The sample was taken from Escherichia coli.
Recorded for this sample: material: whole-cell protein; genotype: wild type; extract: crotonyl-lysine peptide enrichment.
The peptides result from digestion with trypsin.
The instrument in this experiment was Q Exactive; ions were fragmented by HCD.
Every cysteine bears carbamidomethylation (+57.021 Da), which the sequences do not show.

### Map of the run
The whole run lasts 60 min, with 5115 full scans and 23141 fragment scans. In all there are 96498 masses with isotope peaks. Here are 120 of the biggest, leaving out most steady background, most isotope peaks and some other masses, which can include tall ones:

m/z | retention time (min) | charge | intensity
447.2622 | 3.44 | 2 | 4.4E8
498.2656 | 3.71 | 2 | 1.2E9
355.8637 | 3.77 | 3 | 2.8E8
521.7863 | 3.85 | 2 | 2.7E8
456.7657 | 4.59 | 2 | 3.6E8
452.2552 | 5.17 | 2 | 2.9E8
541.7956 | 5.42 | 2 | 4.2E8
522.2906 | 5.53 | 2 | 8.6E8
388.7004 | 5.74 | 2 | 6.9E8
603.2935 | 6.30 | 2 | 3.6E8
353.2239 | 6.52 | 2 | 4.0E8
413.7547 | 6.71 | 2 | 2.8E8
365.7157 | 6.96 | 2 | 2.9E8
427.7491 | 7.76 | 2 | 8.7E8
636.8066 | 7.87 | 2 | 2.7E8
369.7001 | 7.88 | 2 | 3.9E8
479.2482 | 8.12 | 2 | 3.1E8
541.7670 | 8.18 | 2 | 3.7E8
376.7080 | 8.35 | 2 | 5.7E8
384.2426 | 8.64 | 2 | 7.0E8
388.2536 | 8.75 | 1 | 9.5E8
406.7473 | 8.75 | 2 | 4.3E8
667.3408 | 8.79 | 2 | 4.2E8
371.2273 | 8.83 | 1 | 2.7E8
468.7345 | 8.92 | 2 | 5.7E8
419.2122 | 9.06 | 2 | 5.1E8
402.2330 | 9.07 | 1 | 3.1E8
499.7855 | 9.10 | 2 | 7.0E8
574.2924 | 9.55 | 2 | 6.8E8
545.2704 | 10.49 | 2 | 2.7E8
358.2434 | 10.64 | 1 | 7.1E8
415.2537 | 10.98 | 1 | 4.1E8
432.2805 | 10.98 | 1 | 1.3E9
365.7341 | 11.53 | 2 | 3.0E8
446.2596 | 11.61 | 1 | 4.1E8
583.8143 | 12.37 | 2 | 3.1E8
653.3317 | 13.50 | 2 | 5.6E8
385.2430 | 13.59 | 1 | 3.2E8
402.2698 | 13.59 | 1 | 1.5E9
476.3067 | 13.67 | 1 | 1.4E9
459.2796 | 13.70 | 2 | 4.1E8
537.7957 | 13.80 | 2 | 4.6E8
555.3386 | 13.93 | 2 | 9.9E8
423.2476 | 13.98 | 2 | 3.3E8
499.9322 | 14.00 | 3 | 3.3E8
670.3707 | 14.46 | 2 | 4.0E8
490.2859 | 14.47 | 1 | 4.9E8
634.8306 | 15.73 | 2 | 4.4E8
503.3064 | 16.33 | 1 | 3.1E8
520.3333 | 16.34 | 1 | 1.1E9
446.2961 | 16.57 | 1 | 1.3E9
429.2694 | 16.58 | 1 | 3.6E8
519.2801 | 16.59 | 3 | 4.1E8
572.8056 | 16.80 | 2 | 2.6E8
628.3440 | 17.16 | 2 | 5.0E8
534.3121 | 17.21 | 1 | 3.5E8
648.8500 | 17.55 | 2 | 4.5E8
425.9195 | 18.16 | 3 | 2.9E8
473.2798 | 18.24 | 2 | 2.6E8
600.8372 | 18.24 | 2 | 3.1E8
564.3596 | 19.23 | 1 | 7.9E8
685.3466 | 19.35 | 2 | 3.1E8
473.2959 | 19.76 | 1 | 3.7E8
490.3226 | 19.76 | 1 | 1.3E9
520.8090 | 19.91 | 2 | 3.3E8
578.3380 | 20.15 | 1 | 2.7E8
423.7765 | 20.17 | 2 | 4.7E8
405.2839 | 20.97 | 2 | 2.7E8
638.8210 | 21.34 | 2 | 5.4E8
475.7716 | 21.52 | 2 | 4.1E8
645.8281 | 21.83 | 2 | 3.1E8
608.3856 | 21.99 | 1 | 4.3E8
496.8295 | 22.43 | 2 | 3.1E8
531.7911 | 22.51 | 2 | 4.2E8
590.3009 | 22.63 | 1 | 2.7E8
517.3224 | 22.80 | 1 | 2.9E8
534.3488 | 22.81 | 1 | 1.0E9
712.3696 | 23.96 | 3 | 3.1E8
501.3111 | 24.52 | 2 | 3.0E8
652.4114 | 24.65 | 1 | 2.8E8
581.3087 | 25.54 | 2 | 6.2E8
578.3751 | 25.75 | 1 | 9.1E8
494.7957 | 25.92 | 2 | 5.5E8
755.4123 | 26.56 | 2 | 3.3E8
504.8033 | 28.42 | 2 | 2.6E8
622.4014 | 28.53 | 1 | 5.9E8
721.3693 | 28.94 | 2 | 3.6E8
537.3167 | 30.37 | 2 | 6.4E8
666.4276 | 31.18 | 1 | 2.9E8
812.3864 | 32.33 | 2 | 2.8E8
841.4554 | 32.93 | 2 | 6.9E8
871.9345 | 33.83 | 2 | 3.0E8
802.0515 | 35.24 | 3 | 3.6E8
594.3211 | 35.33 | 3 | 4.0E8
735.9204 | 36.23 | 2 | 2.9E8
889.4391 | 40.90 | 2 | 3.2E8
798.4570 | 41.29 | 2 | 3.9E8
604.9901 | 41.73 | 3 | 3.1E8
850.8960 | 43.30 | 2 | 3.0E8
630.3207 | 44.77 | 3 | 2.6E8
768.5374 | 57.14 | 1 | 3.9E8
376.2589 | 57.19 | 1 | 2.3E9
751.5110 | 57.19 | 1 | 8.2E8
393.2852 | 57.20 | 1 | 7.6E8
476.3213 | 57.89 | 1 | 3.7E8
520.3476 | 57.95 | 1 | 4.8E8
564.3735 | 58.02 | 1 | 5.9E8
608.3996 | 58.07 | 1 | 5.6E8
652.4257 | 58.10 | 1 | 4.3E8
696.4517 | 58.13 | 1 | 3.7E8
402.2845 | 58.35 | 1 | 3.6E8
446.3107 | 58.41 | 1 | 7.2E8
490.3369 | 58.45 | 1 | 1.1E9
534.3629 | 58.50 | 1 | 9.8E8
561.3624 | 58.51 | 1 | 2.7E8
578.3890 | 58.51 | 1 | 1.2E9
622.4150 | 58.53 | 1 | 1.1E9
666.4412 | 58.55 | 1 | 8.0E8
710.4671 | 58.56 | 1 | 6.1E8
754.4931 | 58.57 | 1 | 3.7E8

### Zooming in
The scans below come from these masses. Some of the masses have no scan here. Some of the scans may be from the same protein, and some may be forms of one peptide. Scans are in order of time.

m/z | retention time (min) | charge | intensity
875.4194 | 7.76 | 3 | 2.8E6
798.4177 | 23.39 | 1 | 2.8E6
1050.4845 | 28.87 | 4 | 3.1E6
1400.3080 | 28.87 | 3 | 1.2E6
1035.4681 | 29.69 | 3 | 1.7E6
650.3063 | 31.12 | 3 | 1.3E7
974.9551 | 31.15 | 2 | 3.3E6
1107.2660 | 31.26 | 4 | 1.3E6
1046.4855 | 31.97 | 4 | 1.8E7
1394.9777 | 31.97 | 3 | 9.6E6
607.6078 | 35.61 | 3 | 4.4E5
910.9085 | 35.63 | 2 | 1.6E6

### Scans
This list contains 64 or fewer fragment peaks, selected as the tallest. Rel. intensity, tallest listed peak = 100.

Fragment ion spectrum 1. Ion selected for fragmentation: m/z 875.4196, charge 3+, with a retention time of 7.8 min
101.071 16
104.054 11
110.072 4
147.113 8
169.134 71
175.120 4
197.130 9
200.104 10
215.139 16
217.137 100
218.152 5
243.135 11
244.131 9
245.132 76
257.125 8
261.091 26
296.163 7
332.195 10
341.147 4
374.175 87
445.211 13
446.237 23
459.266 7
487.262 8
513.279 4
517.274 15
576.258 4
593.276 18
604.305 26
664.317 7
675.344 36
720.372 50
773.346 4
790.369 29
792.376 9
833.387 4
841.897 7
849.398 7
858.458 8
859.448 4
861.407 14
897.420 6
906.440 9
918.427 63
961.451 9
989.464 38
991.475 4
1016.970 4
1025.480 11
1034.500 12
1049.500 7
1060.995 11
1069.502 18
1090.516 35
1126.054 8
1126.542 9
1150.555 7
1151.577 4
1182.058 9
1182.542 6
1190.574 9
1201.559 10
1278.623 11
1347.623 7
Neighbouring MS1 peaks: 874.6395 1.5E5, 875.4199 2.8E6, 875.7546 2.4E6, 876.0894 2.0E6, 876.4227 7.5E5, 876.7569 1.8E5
Match: LMEIAQQQHAQQQTAGADASANNAK
Reliability: very high, 99%
Fragment annotation: 101.07 is immonium Q, 104.05 is immonium M, 110.07 is immonium H, 147.11 is y1, 200.10 is internal-AQ, 215.14 is internal-EI-CO, 217.14 is a2, 218.15 is y2, 243.14 is internal-EI, 245.13 is b2, 257.13 is internal-QQ, 261.09 is internal-ME, 332.20 is y3, 374.18 is b3, 445.21 is internal-MEIA, 446.24 is y4, 459.27 is a4, 487.26 is b4, 517.27 is y5, 604.31 is y6, 675.34 is y7, 773.35 is y8-NH3, 790.37 is y8, 833.39 is y17-NH3(2+), 841.90 is y17(2+), 861.41 is y9, 897.42 is y18-NH3(2+), 918.43 is y10, 961.45 is y19-NH3(2+), 989.46 is y11, 1025.48 is y20-NH3(2+), 1061.00 is y21-NH3(2+), 1069.50 is y21(2+), 1090.52 is y12, 1126.05 is y22(2+), 1150.56 is b10, 1182.06 is y23-NH3(2+), 1190.57 is y23(2+), 1201.56 is y13-NH3, 1278.62 is b11

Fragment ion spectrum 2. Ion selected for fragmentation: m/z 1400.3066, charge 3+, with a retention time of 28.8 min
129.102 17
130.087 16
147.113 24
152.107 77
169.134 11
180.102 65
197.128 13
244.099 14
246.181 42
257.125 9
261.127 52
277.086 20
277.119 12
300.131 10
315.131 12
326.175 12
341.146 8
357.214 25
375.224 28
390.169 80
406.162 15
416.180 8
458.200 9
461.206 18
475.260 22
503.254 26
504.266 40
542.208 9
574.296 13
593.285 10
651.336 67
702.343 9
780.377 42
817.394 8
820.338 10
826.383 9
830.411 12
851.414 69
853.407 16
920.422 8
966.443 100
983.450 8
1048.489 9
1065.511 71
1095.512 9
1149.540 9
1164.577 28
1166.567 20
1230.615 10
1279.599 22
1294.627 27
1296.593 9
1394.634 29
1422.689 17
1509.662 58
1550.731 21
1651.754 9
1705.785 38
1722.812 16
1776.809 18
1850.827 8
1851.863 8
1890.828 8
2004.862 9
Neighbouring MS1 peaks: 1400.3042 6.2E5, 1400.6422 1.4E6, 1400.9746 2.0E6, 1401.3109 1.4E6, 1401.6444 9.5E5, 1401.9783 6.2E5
Match: LM[Oxidation]EIAQQQHAQQQTAGADASANNAK[Crotonyl]DDDVVDAEFEEVK
Reliability: very high, 99%
Fragment annotation: 129.10 is y1-H2O, 130.09 is y1-NH3, 147.11 is y1, 197.13 is b2-CH4SO, 246.18 is y2, 257.13 is internal-QQ, 261.13 is b2, 277.09 is internal-M[Oxidation]E, 277.12 is internal-EF, 300.13 is internal-ANN, 315.13 is internal-AGAD, 326.18 is y5(2+), 357.21 is y3-H2O, 375.22 is y3, 390.17 is b3, 406.16 is internal-EFE, 461.21 is internal-M[Oxidation]EIA, 475.26 is a4, 503.25 is b4, 504.27 is y4, 542.21 is internal-K[Crotonyl]DDD, 574.30 is b5, 651.34 is y5, 702.34 is b6, 780.38 is y6, 817.39 is b14-H2O(2+), 826.38 is b14(2+), 830.41 is b7, 851.41 is y7, 853.41 is y14(2+), 966.44 is y8, 983.45 is b18(2+), 1048.49 is y9-NH3, 1065.51 is y9, 1095.51 is b9, 1149.54 is b10-NH3, 1164.58 is y10, 1166.57 is b10, 1230.62 is b11-CH4SO, 1279.60 is y11, 1294.63 is b11, 1394.63 is y12, 1422.69 is b12, 1509.66 is y13, 1550.73 is b13, 1651.75 is b14, 1705.79 is y14, 1722.81 is b15, 1776.81 is y15, 1890.83 is y16

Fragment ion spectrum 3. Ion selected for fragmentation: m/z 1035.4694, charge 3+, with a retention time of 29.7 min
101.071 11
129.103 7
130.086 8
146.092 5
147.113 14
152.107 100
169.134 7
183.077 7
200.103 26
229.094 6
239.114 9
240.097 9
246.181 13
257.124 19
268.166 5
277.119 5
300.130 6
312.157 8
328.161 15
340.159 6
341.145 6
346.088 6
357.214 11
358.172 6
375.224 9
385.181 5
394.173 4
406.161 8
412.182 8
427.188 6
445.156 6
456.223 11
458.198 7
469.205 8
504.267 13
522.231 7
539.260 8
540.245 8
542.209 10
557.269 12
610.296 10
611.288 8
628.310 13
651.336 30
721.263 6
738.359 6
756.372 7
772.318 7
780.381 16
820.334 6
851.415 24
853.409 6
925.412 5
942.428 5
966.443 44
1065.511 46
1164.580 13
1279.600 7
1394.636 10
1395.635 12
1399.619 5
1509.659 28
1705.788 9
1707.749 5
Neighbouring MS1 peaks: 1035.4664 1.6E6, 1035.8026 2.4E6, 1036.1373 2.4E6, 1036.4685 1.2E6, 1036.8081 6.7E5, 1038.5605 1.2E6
Compared with scan 2, the neutral mass is about 1094.51 Da lighter. The peaks in common include scan 2's y7, y8, y9, y10, y11, y12, y13 and y14. Shifted by that mass: scan 2's b13 to 456.22 (b4 here), b15 to 628.31 (b6 here).
Match: AQQQTAGADASANNAK[Crotonyl]DDDVVDAEFEEVK
Reliability: high, 90%
Fragment annotation: 101.07 is immonium Q, 129.10 is y1-H2O, 130.09 is y1-NH3, 147.11 is y1, 183.08 is b2-NH3, 200.10 is b2, 229.09 is internal-NN, 246.18 is y2, 257.12 is internal-QQ, 268.17 is internal-AK[Crotonyl], 277.12 is internal-EF, 300.13 is internal-ANN, 312.16 is internal-K[Crotonyl]D, 328.16 is b3, 340.16 is internal-QQT-H2O, 346.09 is internal-DDD, 357.21 is y3-H2O, 358.17 is internal-QQT, 375.22 is y3, 385.18 is internal-QQQ, 406.16 is internal-EFE, 445.16 is internal-DDDV, 456.22 is b4, 504.27 is y4, 539.26 is b5-H2O, 540.25 is b5-NH3, 542.21 is internal-K[Crotonyl]DDD, 557.27 is b5, 610.30 is b6-H2O, 628.31 is b6, 651.34 is y5, 738.36 is b8-H2O, 756.37 is b8, 780.38 is y6, 851.42 is y7, 925.41 is b10-NH3, 942.43 is b10, 966.44 is y8, 1065.51 is y9, 1164.58 is y10, 1279.60 is y11, 1394.64 is y12, 1395.64 is y12 iso1, 1399.62 is b15, 1509.66 is y13, 1705.79 is y14

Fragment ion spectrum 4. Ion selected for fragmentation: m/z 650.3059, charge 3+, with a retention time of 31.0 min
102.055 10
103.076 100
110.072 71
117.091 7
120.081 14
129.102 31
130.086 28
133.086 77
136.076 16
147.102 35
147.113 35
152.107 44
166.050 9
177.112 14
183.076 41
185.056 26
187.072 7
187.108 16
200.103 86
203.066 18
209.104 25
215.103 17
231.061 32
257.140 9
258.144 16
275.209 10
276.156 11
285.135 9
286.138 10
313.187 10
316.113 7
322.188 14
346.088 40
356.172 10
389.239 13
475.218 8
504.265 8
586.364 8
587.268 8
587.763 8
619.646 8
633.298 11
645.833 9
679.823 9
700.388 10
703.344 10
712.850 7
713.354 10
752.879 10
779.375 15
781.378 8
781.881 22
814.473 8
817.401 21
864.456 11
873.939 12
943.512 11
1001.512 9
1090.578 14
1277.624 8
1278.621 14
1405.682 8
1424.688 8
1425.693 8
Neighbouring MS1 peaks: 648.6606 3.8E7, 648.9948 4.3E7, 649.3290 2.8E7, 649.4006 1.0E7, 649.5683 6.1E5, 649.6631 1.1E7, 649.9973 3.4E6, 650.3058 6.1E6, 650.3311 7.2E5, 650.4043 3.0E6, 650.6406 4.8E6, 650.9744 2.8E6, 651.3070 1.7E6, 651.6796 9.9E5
Match: DDDVVDAEFEEVK[Crotonyl]DKK
Reliability: high, 95%
Alternative assignments: DDDVVDAEFEEVKDK[Crotonyl]K (very low, 5%)
Positional isomers that this scan does not fully resolve.
Fragment annotation for the first candidate: 102.06 is immonium E, 120.08 is immonium F, 129.10 is y1-H2O, 130.09 is y1-NH3, 147.11 is y1, 187.11 is y3-NH3(2+), 203.07 is a2, 231.06 is b2, 275.21 is y2, 286.14 is internal-VDA, 316.11 is internal-DAE, 346.09 is b3, 586.36 is y4, 645.83 is y10(2+), 703.34 is y11(2+), 752.88 is y12(2+), 814.47 is y6, 943.51 is y7, 1090.58 is y8, 1405.68 is y11

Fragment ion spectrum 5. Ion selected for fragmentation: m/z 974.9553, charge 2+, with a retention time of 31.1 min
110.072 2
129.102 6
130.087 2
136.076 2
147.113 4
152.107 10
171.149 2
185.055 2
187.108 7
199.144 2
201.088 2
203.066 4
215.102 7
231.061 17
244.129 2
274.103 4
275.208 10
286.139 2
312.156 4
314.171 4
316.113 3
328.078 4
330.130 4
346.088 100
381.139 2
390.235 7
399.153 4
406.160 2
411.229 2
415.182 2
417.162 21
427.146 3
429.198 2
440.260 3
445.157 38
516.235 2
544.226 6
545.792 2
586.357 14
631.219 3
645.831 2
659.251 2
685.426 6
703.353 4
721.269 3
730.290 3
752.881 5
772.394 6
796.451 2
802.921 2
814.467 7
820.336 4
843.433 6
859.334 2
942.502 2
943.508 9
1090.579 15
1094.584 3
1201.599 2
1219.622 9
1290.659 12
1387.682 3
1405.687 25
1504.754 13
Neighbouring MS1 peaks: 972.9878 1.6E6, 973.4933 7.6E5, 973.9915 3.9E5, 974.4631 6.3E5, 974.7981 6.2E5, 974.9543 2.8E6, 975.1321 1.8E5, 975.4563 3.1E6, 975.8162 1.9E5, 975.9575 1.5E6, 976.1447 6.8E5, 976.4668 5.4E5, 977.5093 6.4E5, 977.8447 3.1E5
Same neutral mass as scan 4, in a different charge state and at about the same time. The peaks in common include that scan's y4, y6, y7, y8, y10(2+), y11, y11(2+) and y12(2+).
Match: DDDVVDAEFEEVK[Crotonyl]DKK
Reliability: very high, 99%
Fragment annotation: 129.10 is y1-H2O, 130.09 is y1-NH3, 147.11 is y1, 171.15 is internal-VV-CO, 187.11 is internal-DV-CO, 199.14 is internal-VV, 201.09 is internal-AE, 203.07 is a2, 215.10 is internal-DV, 231.06 is b2, 244.13 is internal-DK, 275.21 is y2, 286.14 is internal-VDA, 312.16 is internal-K[Crotonyl]D, 314.17 is internal-DVV, 316.11 is internal-DAE, 328.08 is b3-H2O, 330.13 is internal-DDV, 346.09 is b3, 390.24 is y3, 406.16 is internal-EFE, 415.18 is internal-VDAE, 417.16 is a4, 427.15 is b4-H2O, 429.20 is internal-DDVV, 445.16 is b4, 544.23 is b5, 545.79 is y8(2+), 586.36 is y4, 645.83 is y10(2+), 659.25 is b6, 685.43 is y5, 703.35 is y11(2+), 730.29 is b7, 752.88 is y12(2+), 796.45 is y6-H2O, 814.47 is y6, 859.33 is b8, 943.51 is y7, 1090.58 is y8, 1219.62 is y9, 1290.66 is y10, 1387.68 is y11-H2O, 1405.69 is y11, 1504.75 is y12

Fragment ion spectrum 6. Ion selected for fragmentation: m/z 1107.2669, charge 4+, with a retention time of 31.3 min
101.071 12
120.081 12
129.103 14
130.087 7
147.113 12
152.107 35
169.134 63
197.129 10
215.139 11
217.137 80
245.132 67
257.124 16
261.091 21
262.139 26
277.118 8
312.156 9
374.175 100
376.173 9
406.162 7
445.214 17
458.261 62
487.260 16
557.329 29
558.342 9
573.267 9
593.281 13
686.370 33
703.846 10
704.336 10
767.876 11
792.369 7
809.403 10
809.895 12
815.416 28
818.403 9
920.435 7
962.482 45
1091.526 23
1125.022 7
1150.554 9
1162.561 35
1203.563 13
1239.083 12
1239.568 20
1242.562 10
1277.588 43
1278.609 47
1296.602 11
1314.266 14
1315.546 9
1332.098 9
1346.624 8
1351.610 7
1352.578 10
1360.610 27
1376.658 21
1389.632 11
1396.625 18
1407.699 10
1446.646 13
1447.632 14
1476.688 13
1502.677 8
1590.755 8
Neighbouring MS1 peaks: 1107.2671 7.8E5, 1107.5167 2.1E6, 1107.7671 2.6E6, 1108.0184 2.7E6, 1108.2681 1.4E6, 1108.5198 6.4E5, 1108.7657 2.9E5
Relative to scan 1, this peptide measures about 1801.80 Da heavier. Recurring here: that scan's b2, b3, b4, b10 and y1.
Match: LMEIAQQQHAQQQTAGADASANNAKDDDVVDAEFEEVK[Crotonyl]DK
Reliability: very high, 99%
Fragment annotation: 101.07 is immonium Q, 120.08 is immonium F, 129.10 is y1-H2O, 130.09 is y1-NH3, 147.11 is y1, 217.14 is a2, 245.13 is b2, 257.12 is internal-QQ, 261.09 is internal-ME, 262.14 is y2, 277.12 is internal-EF, 312.16 is internal-K[Crotonyl]D, 374.18 is b3, 406.16 is internal-EFE, 445.21 is internal-MEIA, 458.26 is y3, 487.26 is b4, 557.33 is y4, 573.27 is y9-NH3(2+), 686.37 is y5, 703.85 is b12(2+), 767.88 is b13(2+), 809.40 is b14-H2O(2+), 809.90 is b14-NH3(2+), 815.42 is y6, 818.40 is b14(2+), 962.48 is y7, 1091.53 is y8, 1150.55 is b10, 1162.56 is y9, 1203.56 is y21(2+), 1239.08 is y22(2+), 1239.57 is b24(2+), 1277.59 is y10, 1332.10 is y24(2+), 1360.61 is y25(2+), 1376.66 is y11, 1446.65 is y27(2+), 1590.76 is y13

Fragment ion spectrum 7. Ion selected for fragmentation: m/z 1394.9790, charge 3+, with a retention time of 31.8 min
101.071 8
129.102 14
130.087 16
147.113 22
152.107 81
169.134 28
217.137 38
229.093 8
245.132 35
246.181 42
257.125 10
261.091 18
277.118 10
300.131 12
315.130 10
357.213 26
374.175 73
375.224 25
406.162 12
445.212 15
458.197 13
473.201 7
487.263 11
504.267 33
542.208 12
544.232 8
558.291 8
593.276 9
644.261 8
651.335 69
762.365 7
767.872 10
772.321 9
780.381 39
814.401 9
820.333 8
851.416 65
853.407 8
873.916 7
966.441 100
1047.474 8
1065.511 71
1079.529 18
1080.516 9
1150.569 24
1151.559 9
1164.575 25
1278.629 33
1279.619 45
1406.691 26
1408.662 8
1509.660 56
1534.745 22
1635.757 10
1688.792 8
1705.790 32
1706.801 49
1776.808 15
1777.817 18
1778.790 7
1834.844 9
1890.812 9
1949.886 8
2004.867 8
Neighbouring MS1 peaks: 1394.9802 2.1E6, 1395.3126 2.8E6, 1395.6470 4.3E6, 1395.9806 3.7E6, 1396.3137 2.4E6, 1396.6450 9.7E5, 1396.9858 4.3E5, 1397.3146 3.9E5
Compared with scan 2, the neutral mass is about 15.98 Da lighter. The peaks in common include scan 2's y7, y8, y9, y10, y11, y13, y14 and y15. Moved by the same mass: that scan's b4 to 487.26, b9 to 1079.53, b10 to 1150.57, b11 to 1278.63, b12 to 1406.69.
Match: LMEIAQQQHAQQQTAGADASANNAK[Crotonyl]DDDVVDAEFEEVK
Reliability: very high, 99%
Fragment annotation: 101.07 is immonium Q, 129.10 is y1-H2O, 130.09 is y1-NH3, 147.11 is y1, 217.14 is a2, 229.09 is internal-NN, 245.13 is b2, 246.18 is y2, 257.13 is internal-QQ, 261.09 is internal-ME, 277.12 is internal-EF, 300.13 is internal-ANN, 315.13 is internal-AGAD, 357.21 is y3-H2O, 374.18 is b3, 375.22 is y3, 406.16 is internal-EFE, 445.21 is internal-MEIA, 487.26 is b4, 504.27 is y4, 542.21 is internal-K[Crotonyl]DDD, 558.29 is b5, 651.34 is y5, 762.37 is y6-H2O, 767.87 is b13(2+), 780.38 is y6, 851.42 is y7, 873.92 is b16-NH3(2+), 966.44 is y8, 1065.51 is y9, 1079.53 is b9, 1150.57 is b10, 1164.58 is y10, 1278.63 is b11, 1279.62 is y11, 1406.69 is b12, 1509.66 is y13, 1534.75 is b13, 1705.79 is y14, 1706.80 is y14 iso1, 1776.81 is y15, 1777.82 is y15 iso1

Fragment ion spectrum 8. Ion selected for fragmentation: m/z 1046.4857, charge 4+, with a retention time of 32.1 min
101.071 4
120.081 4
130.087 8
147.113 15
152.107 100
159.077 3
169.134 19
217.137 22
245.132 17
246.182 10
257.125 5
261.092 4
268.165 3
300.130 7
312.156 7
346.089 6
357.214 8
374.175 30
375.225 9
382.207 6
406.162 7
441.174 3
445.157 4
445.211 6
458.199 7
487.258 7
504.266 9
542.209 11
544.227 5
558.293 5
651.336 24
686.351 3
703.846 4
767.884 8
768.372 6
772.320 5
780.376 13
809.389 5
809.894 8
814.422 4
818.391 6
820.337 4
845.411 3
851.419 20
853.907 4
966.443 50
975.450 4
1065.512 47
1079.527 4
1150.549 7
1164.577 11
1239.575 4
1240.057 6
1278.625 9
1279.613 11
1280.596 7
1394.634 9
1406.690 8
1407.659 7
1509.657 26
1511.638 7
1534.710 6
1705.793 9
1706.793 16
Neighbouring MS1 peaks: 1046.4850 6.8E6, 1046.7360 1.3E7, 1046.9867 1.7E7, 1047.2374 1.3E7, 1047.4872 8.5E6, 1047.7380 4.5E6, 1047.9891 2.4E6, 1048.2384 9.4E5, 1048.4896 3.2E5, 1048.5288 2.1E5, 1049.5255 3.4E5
Same neutral mass as scan 7, in a different charge state and at about the same time. Shared peaks include scan 7's y6, y7, y8, y9, y10, y11, y13 and y14.
Match: LMEIAQQQHAQQQTAGADASANNAK[Crotonyl]DDDVVDAEFEEVK
Reliability: very high, 99%
Fragment annotation: 101.07 is immonium Q, 120.08 is immonium F, 130.09 is y1-NH3, 147.11 is y1, 159.08 is internal-AS, 217.14 is a2, 245.13 is b2, 246.18 is y2, 257.13 is internal-QQ, 261.09 is internal-ME, 268.17 is internal-AK[Crotonyl], 300.13 is internal-ANN, 312.16 is internal-K[Crotonyl]D, 346.09 is internal-DDD, 357.21 is y3-H2O, 374.18 is b3, 375.23 is y3, 382.21 is internal-NAK[Crotonyl], 406.16 is internal-EFE, 445.16 is internal-DDDV, 445.21 is internal-MEIA, 487.26 is b4, 504.27 is y4, 542.21 is internal-K[Crotonyl]DDD, 558.29 is b5, 651.34 is y5, 686.35 is b6, 703.85 is b12(2+), 767.88 is b13(2+), 780.38 is y6, 809.39 is b14-H2O(2+), 809.89 is b14-NH3(2+), 814.42 is b7, 818.39 is b14(2+), 845.41 is b15-NH3(2+), 851.42 is y7, 853.91 is b15(2+), 966.44 is y8, 975.45 is b18(2+), 1065.51 is y9, 1079.53 is b9, 1150.55 is b10, 1164.58 is y10, 1239.58 is b24(2+), 1278.63 is b11, 1279.61 is y11, 1394.63 is y12, 1406.69 is b12, 1509.66 is y13, 1705.79 is y14, 1706.79 is y14 iso1

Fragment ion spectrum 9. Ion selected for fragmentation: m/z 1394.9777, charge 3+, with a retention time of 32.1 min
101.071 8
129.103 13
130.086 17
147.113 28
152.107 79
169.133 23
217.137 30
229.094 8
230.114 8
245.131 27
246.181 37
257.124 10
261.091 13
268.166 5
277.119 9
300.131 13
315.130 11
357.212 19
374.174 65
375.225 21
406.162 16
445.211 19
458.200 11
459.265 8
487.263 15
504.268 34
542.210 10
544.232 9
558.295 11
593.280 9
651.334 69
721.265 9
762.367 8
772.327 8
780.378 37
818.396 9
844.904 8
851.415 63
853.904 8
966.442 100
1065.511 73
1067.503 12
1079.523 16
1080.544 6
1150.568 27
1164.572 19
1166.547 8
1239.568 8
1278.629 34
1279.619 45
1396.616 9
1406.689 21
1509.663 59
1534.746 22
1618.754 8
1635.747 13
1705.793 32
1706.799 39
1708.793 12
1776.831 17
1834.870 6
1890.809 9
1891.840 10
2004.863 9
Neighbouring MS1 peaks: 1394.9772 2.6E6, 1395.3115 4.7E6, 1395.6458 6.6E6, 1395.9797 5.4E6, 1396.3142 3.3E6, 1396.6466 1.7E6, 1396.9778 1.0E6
The same neutral mass as scan 8, at another charge and at about the same time. The peaks in common include that scan's y6, y7, y8, y9, y10, y11, y13 and y14.
Match: LMEIAQQQHAQQQTAGADASANNAK[Crotonyl]DDDVVDAEFEEVK
Reliability: very high, 99%
Fragment annotation: 101.07 is immonium Q, 129.10 is y1-H2O, 130.09 is y1-NH3, 147.11 is y1, 217.14 is a2, 229.09 is internal-NN, 230.11 is internal-QT, 245.13 is b2, 246.18 is y2, 257.12 is internal-QQ, 261.09 is internal-ME, 268.17 is internal-AK[Crotonyl], 277.12 is internal-EF, 300.13 is internal-ANN, 315.13 is internal-AGAD, 357.21 is y3-H2O, 374.17 is b3, 375.23 is y3, 406.16 is internal-EFE, 445.21 is internal-MEIA, 459.27 is a4, 487.26 is b4, 504.27 is y4, 542.21 is internal-K[Crotonyl]DDD, 558.30 is b5, 651.33 is y5, 762.37 is y6-H2O, 780.38 is y6, 818.40 is b14(2+), 844.90 is b15-H2O(2+), 851.42 is y7, 966.44 is y8, 1065.51 is y9, 1079.52 is b9, 1150.57 is b10, 1164.57 is y10, 1239.57 is b24(2+), 1278.63 is b11, 1279.62 is y11, 1406.69 is b12, 1509.66 is y13, 1534.75 is b13, 1618.75 is b14-NH3, 1705.79 is y14, 1706.80 is y14 iso1, 1776.83 is y15, 1834.87 is b17

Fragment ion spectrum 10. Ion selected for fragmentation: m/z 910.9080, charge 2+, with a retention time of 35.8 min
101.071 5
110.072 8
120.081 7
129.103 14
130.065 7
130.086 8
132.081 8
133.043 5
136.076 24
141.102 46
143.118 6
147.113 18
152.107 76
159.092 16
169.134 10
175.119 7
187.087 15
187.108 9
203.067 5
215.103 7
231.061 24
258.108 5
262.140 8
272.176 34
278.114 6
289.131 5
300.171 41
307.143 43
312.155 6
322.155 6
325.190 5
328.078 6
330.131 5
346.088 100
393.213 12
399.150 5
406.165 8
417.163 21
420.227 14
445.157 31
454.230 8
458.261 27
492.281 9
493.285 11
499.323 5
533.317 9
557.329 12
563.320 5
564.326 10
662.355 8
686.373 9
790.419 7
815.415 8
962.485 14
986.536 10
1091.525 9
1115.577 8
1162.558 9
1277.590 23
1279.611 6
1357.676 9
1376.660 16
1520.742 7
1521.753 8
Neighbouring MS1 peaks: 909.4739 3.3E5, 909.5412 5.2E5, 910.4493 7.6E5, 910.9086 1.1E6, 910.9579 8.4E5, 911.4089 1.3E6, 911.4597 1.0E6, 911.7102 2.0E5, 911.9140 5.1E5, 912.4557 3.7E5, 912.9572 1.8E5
Against scan 4, this peptide measures about 128.09 Da lighter. The peaks in common include scan 4's b2, b3 and y1. Moved by the same mass: scan 4's y4 to 458.26 (y3 here), y6 to 686.37 (y5 here), y7 to 815.42 (y6 here), y8 to 962.49 (y7 here), y11 to 1277.59 (y10 here).
Match: DDDVVDAEFEEVK[Crotonyl]DK
Reliability: very high, 99%
Fragment annotation: 120.08 is immonium F, 129.10 is y1-H2O, 130.09 is y1-NH3, 147.11 is y1, 203.07 is a2, 231.06 is b2, 262.14 is y2, 328.08 is b3-H2O, 330.13 is internal-DDV, 346.09 is b3, 417.16 is a4, 445.16 is b4, 458.26 is y3, 557.33 is y4, 686.37 is y5, 815.42 is y6, 962.49 is y7, 1091.53 is y8, 1162.56 is y9, 1277.59 is y10, 1376.66 is y11

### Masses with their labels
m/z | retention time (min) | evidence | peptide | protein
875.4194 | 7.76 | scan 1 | LMEIAQQQHAQQQTAGADASANNAK | dnaK
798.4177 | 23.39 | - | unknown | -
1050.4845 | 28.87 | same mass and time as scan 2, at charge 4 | LM[Oxidation]EIAQQQHAQQQTAGADASANNAK[Crotonyl]DDDVVDAEFEEVK | dnaK
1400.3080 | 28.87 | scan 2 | LM[Oxidation]EIAQQQHAQQQTAGADASANNAK[Crotonyl]DDDVVDAEFEEVK | dnaK
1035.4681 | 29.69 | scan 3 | AQQQTAGADASANNAK[Crotonyl]DDDVVDAEFEEVK | dnaK
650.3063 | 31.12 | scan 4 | DDDVVDAEFEEVK[Crotonyl]DKK (site uncertain) | dnaK
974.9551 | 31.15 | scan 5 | DDDVVDAEFEEVK[Crotonyl]DKK | dnaK
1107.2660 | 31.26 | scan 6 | LMEIAQQQHAQQQTAGADASANNAKDDDVVDAEFEEVK[Crotonyl]DK | dnaK
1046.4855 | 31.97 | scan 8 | LMEIAQQQHAQQQTAGADASANNAK[Crotonyl]DDDVVDAEFEEVK | dnaK
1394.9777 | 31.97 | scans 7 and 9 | LMEIAQQQHAQQQTAGADASANNAK[Crotonyl]DDDVVDAEFEEVK | dnaK
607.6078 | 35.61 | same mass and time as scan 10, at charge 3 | DDDVVDAEFEEVK[Crotonyl]DK | dnaK
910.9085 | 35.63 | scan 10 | DDDVVDAEFEEVK[Crotonyl]DK | dnaK

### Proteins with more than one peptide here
- Scans 1, 2, 3, 4, 5, 6, 7, 8, 9 and 10: 6 peptides of Chaperone protein DnaK (dnaK, P0A6Z0). These scans cover residues 598-638 of its 638 residues.